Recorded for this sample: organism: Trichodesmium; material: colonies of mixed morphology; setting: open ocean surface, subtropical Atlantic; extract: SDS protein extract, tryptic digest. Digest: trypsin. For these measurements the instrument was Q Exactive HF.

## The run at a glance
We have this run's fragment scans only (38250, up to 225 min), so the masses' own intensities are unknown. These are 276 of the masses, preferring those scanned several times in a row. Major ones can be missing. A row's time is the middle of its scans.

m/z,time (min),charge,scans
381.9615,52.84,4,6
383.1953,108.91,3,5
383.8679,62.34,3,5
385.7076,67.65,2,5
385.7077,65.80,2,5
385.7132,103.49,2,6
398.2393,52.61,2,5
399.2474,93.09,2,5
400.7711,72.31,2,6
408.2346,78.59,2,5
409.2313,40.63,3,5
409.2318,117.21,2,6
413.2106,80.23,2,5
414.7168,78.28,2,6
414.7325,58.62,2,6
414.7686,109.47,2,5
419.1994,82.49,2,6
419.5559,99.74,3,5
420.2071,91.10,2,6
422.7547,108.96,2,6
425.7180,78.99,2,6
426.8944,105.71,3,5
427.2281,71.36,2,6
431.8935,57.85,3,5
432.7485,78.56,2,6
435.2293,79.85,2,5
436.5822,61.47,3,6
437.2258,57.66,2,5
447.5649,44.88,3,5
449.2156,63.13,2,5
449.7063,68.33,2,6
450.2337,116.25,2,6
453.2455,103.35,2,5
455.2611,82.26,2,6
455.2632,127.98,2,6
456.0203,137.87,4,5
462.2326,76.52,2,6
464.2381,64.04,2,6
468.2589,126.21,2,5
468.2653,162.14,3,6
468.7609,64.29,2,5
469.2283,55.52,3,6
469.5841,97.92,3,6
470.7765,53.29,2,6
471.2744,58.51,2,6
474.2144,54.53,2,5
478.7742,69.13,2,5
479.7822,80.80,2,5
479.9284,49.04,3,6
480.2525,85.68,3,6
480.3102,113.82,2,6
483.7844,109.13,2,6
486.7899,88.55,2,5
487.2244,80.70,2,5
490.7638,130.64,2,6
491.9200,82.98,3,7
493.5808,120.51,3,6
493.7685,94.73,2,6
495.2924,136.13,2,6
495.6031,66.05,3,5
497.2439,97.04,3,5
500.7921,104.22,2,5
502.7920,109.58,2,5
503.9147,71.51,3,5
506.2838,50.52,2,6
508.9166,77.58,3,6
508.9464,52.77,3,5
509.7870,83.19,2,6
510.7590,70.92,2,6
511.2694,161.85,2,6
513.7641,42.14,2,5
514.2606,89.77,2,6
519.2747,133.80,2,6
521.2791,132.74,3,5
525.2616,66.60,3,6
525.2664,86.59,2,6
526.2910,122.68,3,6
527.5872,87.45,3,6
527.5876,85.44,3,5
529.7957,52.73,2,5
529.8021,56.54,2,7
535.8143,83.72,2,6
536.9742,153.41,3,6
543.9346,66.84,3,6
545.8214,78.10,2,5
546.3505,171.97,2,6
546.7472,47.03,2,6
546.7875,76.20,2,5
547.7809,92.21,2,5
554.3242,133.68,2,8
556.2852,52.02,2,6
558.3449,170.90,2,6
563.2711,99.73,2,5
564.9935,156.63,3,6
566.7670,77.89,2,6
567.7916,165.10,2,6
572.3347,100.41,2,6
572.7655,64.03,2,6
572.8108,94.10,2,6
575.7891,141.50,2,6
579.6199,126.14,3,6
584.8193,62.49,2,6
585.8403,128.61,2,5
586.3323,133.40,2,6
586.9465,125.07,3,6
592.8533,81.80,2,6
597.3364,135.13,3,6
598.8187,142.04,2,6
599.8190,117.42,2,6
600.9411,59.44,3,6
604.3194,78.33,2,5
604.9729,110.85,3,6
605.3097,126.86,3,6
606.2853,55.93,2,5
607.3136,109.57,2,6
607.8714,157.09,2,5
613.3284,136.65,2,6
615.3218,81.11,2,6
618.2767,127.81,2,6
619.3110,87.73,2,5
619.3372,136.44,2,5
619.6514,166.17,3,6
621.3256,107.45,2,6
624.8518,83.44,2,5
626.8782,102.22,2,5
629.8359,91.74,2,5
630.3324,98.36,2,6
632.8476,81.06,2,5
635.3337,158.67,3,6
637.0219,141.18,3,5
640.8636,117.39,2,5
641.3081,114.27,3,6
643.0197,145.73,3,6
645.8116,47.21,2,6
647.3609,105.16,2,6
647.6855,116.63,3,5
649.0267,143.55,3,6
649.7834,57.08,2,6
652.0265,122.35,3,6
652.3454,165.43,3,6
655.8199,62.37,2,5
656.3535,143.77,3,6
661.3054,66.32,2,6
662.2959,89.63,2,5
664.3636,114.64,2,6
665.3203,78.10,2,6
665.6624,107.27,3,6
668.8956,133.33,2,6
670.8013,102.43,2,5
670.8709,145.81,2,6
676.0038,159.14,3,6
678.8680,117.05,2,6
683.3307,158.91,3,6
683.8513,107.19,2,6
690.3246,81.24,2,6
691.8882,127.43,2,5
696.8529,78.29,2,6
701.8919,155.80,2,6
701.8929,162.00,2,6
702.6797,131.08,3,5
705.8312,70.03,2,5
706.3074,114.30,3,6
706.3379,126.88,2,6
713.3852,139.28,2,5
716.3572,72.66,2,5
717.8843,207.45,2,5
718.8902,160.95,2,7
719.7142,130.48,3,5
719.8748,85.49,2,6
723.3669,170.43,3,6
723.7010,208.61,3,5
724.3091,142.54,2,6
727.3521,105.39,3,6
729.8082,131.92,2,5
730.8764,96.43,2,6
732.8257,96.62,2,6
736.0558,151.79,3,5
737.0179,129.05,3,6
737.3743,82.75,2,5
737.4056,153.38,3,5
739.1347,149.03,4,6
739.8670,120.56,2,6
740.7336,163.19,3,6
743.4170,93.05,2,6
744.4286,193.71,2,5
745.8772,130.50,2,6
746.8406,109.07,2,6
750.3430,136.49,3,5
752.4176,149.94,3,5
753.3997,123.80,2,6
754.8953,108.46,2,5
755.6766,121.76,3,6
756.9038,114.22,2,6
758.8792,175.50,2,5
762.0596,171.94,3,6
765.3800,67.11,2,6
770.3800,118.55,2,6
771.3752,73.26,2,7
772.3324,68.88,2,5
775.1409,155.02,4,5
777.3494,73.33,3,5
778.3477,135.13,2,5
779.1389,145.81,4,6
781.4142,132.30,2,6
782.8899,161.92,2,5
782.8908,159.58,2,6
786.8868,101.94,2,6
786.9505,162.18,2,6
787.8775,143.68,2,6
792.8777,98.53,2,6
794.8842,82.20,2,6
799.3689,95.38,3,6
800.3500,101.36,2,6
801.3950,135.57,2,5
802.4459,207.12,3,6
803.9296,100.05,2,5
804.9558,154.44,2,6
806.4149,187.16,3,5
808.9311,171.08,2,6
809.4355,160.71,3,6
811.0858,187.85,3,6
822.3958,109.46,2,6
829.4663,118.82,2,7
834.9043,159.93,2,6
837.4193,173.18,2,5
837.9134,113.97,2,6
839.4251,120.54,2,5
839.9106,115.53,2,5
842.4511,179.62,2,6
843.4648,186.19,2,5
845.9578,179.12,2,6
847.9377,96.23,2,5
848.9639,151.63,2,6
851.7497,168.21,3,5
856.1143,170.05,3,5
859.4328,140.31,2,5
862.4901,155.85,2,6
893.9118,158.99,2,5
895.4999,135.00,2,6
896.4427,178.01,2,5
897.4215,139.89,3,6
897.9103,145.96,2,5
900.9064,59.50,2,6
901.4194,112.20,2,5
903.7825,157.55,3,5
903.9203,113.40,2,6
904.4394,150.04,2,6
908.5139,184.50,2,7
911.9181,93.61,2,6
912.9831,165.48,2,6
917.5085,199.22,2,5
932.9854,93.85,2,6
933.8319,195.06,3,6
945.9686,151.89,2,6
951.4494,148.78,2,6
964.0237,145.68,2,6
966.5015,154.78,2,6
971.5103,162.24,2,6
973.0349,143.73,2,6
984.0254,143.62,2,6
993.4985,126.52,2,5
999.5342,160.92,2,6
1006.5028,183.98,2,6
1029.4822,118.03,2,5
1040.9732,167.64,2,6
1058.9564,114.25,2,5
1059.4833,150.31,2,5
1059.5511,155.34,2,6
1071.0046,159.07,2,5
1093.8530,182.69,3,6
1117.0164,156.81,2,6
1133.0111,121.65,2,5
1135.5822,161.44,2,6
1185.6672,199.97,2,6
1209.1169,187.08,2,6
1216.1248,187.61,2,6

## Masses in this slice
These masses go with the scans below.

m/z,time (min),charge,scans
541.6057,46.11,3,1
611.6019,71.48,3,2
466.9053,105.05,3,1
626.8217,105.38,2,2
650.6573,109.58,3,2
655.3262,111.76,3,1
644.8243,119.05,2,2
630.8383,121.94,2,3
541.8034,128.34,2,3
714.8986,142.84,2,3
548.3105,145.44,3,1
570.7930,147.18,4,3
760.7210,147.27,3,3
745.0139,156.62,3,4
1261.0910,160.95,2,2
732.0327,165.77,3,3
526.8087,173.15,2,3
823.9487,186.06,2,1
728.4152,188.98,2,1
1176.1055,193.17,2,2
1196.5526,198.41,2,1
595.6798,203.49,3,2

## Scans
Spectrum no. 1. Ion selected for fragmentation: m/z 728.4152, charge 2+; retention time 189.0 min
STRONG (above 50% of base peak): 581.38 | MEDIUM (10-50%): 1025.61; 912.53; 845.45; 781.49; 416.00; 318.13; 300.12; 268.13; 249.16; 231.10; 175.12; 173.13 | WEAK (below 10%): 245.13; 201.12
Peptide: TESILMSLPPLVR (very high, 99%)
Assignments:
y5: 581.38
b3-H2O: 300.12
y8: 912.53
b3: 318.13
y9: 1025.61
b2: 231.10
y7: 781.49
y1: 175.12
int(SI-CO): 173.13
int(LM): 245.13
int(SI): 201.12

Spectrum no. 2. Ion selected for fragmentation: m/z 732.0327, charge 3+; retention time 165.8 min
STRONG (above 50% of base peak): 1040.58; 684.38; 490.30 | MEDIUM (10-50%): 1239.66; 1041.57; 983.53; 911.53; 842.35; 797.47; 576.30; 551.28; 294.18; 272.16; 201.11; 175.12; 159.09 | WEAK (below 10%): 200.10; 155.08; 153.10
Peptide: VGPMNNGDGLAQGWLGHPVFK (high, 90%)
Assignments:
y4: 490.30
y9: 1040.58
y6: 684.38
y2: 294.18
y7: 797.47
W immonium: 159.09
y11: 1239.66
y8: 983.53
b9: 842.35
y10-NH3²⁺: 576.30
int(GP): 155.08
int(AQ): 200.10

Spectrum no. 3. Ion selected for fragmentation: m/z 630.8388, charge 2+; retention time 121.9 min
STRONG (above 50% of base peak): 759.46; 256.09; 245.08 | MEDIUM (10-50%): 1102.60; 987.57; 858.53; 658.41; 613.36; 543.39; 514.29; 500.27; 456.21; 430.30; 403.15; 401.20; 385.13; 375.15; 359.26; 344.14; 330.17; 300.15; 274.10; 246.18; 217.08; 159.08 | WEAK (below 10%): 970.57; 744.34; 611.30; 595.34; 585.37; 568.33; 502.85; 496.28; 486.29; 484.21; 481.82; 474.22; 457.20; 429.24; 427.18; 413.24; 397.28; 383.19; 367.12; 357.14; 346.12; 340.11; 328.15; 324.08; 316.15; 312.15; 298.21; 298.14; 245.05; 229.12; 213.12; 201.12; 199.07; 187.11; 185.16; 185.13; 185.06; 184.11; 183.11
Peptide: unidentified

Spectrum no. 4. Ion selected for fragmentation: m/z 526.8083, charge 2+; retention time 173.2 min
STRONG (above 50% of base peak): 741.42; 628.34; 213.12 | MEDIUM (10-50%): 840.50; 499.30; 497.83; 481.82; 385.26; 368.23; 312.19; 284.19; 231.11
Peptide: (ac)-VAVLENPLR (very high, 99%)
Assignments:
y6: 741.42
b2: 213.12
y5: 628.34
y4: 499.30
y3-NH3: 368.23
y7: 840.50
a3: 284.19
y3: 385.26
b3: 312.19

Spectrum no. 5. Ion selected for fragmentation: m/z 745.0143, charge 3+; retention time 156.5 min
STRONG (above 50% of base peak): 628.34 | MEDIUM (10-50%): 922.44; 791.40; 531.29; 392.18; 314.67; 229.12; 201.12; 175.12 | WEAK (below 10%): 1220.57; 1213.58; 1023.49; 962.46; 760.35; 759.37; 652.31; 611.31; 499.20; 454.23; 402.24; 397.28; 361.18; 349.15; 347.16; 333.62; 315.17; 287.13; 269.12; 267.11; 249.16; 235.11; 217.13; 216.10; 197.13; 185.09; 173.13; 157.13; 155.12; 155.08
Peptide: DLYANTVMSGGTTMYPGIADR (high, 90%)
Assignments:
y6: 628.34
a2: 201.12
y7: 791.40
y1: 175.12
y5: 531.29
y8: 922.44
b2: 229.12
y6²⁺: 314.67
b3: 392.18
y9: 1023.49
y3: 361.18
b7-H2O: 759.37
int(NT): 216.10
b7-NH3: 760.35
y12-H2O: 1220.57
y6-NH3: 611.31
int(YAN): 349.15
int(PGIAD): 454.23
int(ANT): 287.13
int(ANT-H2O): 269.12
int(PG): 155.08
int(YA): 235.11

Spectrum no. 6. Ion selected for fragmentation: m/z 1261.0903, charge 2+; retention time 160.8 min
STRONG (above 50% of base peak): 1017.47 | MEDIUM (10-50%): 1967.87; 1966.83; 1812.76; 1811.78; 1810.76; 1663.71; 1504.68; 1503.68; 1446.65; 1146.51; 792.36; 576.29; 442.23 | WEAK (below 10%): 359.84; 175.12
Peptide: VLDGGIGVFC(cam)GSGGVEPQSETNWR (high, 90%)
Assignments:
y8: 1017.47
y16: 1810.76
y15: 1663.71
y14: 1503.68
y13: 1446.65
y9: 1146.51
y4: 576.29
y6: 792.36
b5: 442.23
y1: 175.12

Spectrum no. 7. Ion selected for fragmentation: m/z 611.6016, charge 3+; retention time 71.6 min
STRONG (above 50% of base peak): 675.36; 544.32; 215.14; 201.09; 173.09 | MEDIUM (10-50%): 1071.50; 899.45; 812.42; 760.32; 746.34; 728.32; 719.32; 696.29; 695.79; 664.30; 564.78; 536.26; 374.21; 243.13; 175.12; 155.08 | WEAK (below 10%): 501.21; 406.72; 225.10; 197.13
Peptide: AEIEGDM(ox)GDSHMGLQAR (very high, 99%)
Assignments:
b2: 201.09
a2: 173.09
y5: 544.32
y6: 675.36
int(EI-CO): 215.14
y13²⁺+i: 696.29
y8: 899.45
y13²⁺: 695.79
y10: 1071.50
y14²⁺: 760.32
y1: 175.12
int(EI): 243.13
y3: 374.21
y10²⁺: 536.26
y14-CH4SO²⁺: 728.32
y7: 812.42
y7²⁺: 406.72
int(SH): 225.10

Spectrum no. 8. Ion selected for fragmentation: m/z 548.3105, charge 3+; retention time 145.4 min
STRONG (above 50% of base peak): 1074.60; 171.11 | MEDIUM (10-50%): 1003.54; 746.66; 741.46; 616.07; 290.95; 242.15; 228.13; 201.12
Peptide: LGAVVEAFDIRPEVK (high, 90%)
Assignments:
y9: 1074.60
b2: 171.11
y6: 741.46
int(GAV): 228.13
y8: 1003.54
b3: 242.15

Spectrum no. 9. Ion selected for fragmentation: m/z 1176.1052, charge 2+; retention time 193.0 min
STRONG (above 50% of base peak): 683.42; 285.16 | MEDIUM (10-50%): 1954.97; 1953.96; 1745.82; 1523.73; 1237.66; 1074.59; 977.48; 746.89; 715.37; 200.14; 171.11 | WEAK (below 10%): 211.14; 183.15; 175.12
Peptide: GINIPLGYGNDYYIDPINLAR (high, 90%)
Assignments:
y6: 683.42
b3: 285.16
y13: 1523.73
y17: 1953.96
y17²⁺: 977.48
y9: 1074.59
b2: 171.11
y10: 1237.66
y1: 175.12
int(IP): 211.14
int(IP-CO): 183.15

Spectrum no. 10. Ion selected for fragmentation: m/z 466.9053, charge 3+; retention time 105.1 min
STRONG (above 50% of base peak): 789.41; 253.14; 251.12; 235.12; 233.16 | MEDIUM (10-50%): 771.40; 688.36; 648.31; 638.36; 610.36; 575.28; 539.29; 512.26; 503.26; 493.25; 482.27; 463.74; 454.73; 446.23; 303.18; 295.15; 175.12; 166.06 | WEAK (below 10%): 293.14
Peptide: FIDPHTIEVGDR (high, 90%)
Assignments:
y7: 789.41
int(PH): 235.12
a2: 233.16
y1: 175.12
y8-H2O²⁺: 454.73
y7-H2O: 771.40
y6: 688.36
y4: 446.23
y9-H2O²⁺: 503.26
y5: 575.28
y8²⁺: 463.74
y9²⁺: 512.26

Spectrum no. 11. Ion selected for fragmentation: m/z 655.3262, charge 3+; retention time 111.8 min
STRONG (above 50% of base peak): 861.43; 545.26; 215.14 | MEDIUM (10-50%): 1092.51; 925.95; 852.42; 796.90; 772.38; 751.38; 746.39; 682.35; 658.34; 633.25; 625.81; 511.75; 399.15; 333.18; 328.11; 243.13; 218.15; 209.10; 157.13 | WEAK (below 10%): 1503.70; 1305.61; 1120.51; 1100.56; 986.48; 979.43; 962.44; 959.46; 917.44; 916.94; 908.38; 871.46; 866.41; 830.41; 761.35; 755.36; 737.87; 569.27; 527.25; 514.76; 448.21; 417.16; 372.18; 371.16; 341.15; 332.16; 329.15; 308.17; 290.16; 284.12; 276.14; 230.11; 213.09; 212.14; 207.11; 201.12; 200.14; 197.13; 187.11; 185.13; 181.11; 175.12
Peptide: LEETQLLDRDC(pam)TTLSR (very low, 35%)
Assignments:
y14²⁺: 861.43
a2: 215.14
b2: 243.13
y15²⁺: 925.95
y13²⁺: 796.90
y8²⁺: 511.75
y11²⁺: 682.35
y14-H2O²⁺: 852.42
y10²⁺: 625.81
y12²⁺: 746.39
y6: 751.38
y1: 175.12
y9²⁺: 569.27
y12-NH3²⁺: 737.87
int(TQ): 230.11
y15-NH3²⁺: 917.44
b3: 372.18
y15-H2O²⁺: 916.94
y7: 866.41
int(LS): 201.12
y9-NH3: 1120.51

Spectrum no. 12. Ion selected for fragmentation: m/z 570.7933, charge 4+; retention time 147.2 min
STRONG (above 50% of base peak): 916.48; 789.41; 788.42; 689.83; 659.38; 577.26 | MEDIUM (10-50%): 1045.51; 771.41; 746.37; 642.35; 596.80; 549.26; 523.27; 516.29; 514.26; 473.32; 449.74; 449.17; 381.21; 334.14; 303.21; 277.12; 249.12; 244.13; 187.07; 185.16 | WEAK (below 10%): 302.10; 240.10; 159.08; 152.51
Peptide: no peptide assigned

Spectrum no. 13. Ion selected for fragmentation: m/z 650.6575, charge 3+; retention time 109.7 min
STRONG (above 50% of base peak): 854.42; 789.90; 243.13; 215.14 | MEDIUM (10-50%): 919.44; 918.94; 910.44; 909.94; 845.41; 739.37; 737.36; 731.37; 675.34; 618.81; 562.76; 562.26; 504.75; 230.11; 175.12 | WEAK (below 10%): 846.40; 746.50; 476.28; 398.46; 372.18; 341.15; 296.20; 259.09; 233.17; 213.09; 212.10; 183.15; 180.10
Peptide: LEETQLLDRDC(cam)TTLSR (very high, 99%)
Assignments:
y14²⁺: 854.42
a2: 215.14
b2: 243.13
y13²⁺: 789.90
y15²⁺+i: 919.44
y11²⁺: 675.34
y15²⁺: 918.94
y8²⁺: 504.75
y10²⁺: 618.81
y14-H2O²⁺: 845.41
y6: 737.36
y15-NH3²⁺: 910.44
y1: 175.12
int(TQ): 230.11
y15-H2O²⁺: 909.94
y12²⁺: 739.37
y9²⁺: 562.26
b3: 372.18
int(EE): 259.09
y4: 476.28
int(TQ-H2O): 212.10

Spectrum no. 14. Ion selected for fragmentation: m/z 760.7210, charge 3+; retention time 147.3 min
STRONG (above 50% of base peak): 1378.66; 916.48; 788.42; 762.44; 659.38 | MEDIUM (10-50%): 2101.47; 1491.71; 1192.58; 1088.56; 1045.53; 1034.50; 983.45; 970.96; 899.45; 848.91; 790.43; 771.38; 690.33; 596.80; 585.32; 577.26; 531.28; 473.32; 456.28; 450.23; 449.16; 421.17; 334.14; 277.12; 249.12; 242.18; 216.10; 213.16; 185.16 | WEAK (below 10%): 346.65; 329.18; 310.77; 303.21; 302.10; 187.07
Peptide: VLKDEGFIGEFEQEGEGIK(fo)K (high, 85%)
Assignments:
y6: 659.38
y12: 1378.66
y8: 916.48
y7: 788.42
a2: 185.16
y10: 1192.58
y18²⁺: 1034.50
int(EF): 277.12
y9: 1045.53
y8-NH3: 899.45
b10: 1088.56
b5: 585.32
y13: 1491.71
b4: 456.28
int(EF-CO): 249.12
b2: 213.16
y7-NH3: 771.38
y10²⁺: 596.80
y8-NH3²⁺: 450.23
int(DEG): 302.10
int(EG): 187.07

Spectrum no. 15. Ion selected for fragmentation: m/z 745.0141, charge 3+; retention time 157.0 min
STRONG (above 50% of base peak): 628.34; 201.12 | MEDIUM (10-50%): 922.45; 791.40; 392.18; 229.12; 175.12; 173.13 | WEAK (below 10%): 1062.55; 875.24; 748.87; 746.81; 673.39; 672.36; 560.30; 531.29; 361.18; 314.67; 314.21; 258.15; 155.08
The same precursor as scan 5. The peaks in common include that scan's b3, y1, y3, y5, y6, y6²⁺, y7 and y8.
Peptide: DLYANTVMSGGTTMYPGIADR (high, 90%)
Assignments:
y6: 628.34
a2: 201.12
y7: 791.40
y1: 175.12
b2: 229.12
b3: 392.18
y8: 922.45
y5: 531.29
y3: 361.18
y6²⁺: 314.67
int(PG): 155.08

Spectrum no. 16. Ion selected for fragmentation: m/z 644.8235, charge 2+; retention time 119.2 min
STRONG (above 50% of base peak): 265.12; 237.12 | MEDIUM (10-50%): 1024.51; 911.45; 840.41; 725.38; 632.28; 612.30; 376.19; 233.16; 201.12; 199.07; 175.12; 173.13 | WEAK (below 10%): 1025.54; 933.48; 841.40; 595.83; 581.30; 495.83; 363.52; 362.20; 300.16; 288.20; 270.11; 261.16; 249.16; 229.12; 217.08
Peptide: TYIADLNWHR (very high, 99%)
Assignments:
a2: 237.12
b2: 265.12
y7: 911.45
y5: 725.38
int(DL-CO): 201.12
y1: 175.12
y6: 840.41
y4: 612.30
int(IAD): 300.16
int(DL): 229.12

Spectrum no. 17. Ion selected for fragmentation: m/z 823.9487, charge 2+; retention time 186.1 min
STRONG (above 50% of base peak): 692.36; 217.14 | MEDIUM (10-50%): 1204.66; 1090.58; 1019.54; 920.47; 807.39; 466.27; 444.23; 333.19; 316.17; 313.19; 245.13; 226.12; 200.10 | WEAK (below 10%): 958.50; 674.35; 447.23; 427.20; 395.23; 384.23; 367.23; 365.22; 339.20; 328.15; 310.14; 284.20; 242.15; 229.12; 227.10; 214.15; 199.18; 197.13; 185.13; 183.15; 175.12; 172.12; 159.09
Peptide: MLAQLAVLDPETFAK (high, 90%)
Assignments:
y6: 692.36
a2: 217.14
y10: 1090.58
b2: 245.13
int(LAQ): 313.19
y8: 920.47
int(AQ): 200.10
y9: 1019.54
y4: 466.27
y7: 807.39
b3: 316.17
b4: 444.23
int(QL): 242.15
int(LA): 185.13
y3: 365.22
int(PET): 328.15
b4-NH3: 427.20
y6-H2O: 674.35
int(QL-CO): 214.15
int(PE): 227.10
int(PET-H2O): 310.14
int(LD): 229.12
int(LAV): 284.20

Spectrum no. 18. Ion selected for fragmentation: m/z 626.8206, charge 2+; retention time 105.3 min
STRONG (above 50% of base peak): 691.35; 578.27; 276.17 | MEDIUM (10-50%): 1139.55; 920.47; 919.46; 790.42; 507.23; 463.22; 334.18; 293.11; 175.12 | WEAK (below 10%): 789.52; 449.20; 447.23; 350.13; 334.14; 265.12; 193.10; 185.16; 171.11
Peptide: LGYEVIAC(pam)SAR (moderate, 70%)
Assignments:
y6: 691.35
y5: 578.27
y8: 919.46
y7: 790.42
y10: 1139.55
int(YE): 293.11
y4: 507.23
b4: 463.22
b3: 334.18
y1: 175.12
int(YE-CO): 265.12
int(GYEV): 449.20
int(GYE): 350.13
b2: 171.11

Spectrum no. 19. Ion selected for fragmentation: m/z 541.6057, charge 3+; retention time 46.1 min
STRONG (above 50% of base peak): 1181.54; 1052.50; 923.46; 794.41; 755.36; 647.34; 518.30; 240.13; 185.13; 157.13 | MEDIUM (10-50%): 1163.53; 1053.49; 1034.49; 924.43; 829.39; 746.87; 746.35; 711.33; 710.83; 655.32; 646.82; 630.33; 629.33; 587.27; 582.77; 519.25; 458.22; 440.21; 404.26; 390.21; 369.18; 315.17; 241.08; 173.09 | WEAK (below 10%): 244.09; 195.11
Peptide: IAEKEEEFQS(fo)TRK (moderate, 75%); or IAEKEEEFQST(fo)RK (very low, 10%)
The fragments leave the site open.
Assignments under the best match:
y5: 647.34
y6: 794.41
a2: 157.13
b2: 185.13
y12²⁺: 755.36
y9: 1181.54
y8: 1052.50
y7: 923.46
y10²⁺: 655.32
y11-NH3²⁺: 711.33
int(AEKE): 458.22
b7: 829.39
y11-H2O²⁺: 710.83
y5-NH3: 630.33
y3: 404.26
y8-H2O: 1034.49
y5-H2O²⁺: 315.17
y9-H2O: 1163.53
y12-H2O²⁺: 746.35
y5-H2O: 629.33
int(QS(fo)): 244.09

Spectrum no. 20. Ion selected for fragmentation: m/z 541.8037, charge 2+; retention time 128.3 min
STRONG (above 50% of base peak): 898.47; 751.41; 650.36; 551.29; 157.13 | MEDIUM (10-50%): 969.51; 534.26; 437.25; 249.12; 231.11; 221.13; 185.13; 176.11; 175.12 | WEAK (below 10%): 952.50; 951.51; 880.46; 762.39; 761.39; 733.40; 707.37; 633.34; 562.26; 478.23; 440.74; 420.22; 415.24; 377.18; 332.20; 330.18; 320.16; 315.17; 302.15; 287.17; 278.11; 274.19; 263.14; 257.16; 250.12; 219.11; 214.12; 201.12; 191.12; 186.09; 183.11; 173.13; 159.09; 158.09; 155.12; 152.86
Peptide: LAFTVNYVR (very high, 99%)
Assignments:
y6: 751.41
y7: 898.47
y5: 650.36
y4: 551.29
a2: 157.13
b2: 185.13
y8: 969.51
y1: 175.12
int(FT-CO): 221.13
int(FT): 249.12
y3: 437.25
y4-NH3: 534.26
int(FT-H2O): 231.11
y7-H2O: 880.46
int(VNY): 377.18
y2: 274.19
int(AF-CO): 191.12
int(TV-CO): 173.13
y2-NH3: 257.16
int(NY): 278.11
int(TVN): 315.17
y3-NH3: 420.22
int(AFT-H2O): 302.15
b3: 332.20
y7-H2O²⁺: 440.74
b4-H2O: 415.24
y8-H2O+i: 952.50
int(AFT): 320.16
y8-H2O: 951.51
int(TV): 201.12
int(AF): 219.11
y6-H2O: 733.40
int(VN): 214.12
int(TV-H2O): 183.11
int(NY-CO): 250.12
y1-NH3: 158.09
int(YV): 263.14
int(TVNY): 478.23

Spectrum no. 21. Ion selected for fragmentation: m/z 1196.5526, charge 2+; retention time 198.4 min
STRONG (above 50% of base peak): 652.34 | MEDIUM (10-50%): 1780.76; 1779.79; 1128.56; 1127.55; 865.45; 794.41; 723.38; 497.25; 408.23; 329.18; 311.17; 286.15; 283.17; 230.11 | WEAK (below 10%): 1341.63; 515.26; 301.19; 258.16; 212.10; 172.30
Peptide: AGTVWVNC(cam)YDVFDAAAPFGGFK (high, 90%)
Assignments:
y6: 652.34
y7: 723.38
b4-H2O: 311.17
y11: 1127.55
y4: 408.23
y9: 865.45
y8: 794.41
b4: 329.18
b3: 230.11
int(VW): 286.15
b5-H2O: 497.25
b3-H2O: 212.10
y13: 1341.63
b5: 515.26
int(VW-CO): 258.16
a4: 301.19

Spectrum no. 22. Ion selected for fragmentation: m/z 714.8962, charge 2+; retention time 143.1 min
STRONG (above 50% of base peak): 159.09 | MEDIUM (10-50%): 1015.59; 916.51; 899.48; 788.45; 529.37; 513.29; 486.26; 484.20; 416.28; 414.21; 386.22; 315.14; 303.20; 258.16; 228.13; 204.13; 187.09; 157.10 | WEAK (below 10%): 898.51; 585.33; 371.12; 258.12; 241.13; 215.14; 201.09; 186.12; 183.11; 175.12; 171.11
Peptide: VGAWVQSGDILVGK (very high, 99%)
Assignments:
W immonium: 159.09
y8: 788.45
y9-NH3: 899.48
b4: 414.21
y2: 204.13
b3: 228.13
y9: 916.51
b2: 157.10
y8-NH3²⁺: 386.22
y4: 416.28
int(GAW): 315.14
y10: 1015.59
y3: 303.20
y5: 529.37
b5: 513.29
y9-H2O: 898.51
int(AW): 258.12
y2-H2O: 186.12

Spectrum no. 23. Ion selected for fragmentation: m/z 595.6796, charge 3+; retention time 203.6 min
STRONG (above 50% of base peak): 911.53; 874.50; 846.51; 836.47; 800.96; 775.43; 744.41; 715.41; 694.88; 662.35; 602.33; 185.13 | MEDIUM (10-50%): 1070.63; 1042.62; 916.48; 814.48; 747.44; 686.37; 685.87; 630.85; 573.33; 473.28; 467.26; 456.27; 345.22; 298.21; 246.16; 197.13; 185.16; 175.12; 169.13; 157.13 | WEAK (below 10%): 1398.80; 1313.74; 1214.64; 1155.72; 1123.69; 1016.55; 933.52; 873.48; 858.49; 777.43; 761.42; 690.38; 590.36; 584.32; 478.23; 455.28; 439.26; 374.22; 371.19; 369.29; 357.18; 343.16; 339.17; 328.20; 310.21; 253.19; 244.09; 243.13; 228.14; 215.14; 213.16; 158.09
Peptide: IALVQDLVPVLEQVAR plus a sodium ion in place of a proton (+21.982 Da), site not determined (high, 90%)
Assignments:
y6: 715.41
y14²⁺: 800.96
b8: 874.50
y12²⁺: 694.88
b6: 662.35
y5: 602.33
b2: 185.13
y13²⁺: 744.41
y8: 911.53
b7: 775.43
y15²⁺: 836.47
a8: 846.51
y4: 473.28
y1: 175.12
int(VP-CO): 169.13
a2: 157.13
y7: 814.48
b3: 298.21
y11²⁺: 630.85
int(VP): 197.13
a10: 1042.62
y12-NH3²⁺: 686.37
int(LV-CO): 185.16
y8²⁺: 456.27
y3: 345.22
b10: 1070.63
y2: 246.16
a7: 747.44
y12-H2O²⁺: 685.87
int(LVQD(na)): 478.23
y10: 1123.69
int(VQ): 228.14
int(LVP): 310.21
int(LEQ): 371.19
y1-NH3: 158.09
int(EQV): 357.18
y5-H2O: 584.32
int(LV): 213.16
int(EQV-H2O): 339.17
y3-NH3: 328.20
int(PVLE): 439.26
int(LE-CO): 215.14
int(LE): 243.13

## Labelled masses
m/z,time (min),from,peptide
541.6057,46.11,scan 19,IAEKEEEFQS(fo)TRK (site uncertain)
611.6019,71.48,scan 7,AEIEGDM(ox)GDSHMGLQAR
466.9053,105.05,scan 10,FIDPHTIEVGDR
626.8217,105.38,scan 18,LGYEVIAC(pam)SAR (uncertain)
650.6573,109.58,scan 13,LEETQLLDRDC(cam)TTLSR
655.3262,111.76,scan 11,LEETQLLDRDC(pam)TTLSR (only a guess)
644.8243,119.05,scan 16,TYIADLNWHR
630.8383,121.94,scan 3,unknown
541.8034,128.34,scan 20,LAFTVNYVR
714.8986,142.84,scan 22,VGAWVQSGDILVGK
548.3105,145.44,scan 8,LGAVVEAFDIRPEVK
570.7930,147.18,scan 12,unknown
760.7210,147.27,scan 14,VLKDEGFIGEFEQEGEGIK(fo)K
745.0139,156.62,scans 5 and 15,DLYANTVMSGGTTMYPGIADR
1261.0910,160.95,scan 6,VLDGGIGVFC(cam)GSGGVEPQSETNWR
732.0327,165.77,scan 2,VGPMNNGDGLAQGWLGHPVFK
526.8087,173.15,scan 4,(ac)-VAVLENPLR
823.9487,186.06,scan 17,MLAQLAVLDPETFAK
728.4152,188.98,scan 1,TESILMSLPPLVR
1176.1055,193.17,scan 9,GINIPLGYGNDYYIDPINLAR
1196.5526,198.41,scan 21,AGTVWVNC(cam)YDVFDAAAPFGGFK
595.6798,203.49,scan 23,"IALVQDLVPVLEQVAR plus a sodium ion in place of a proton (+21.982 Da), site not determined"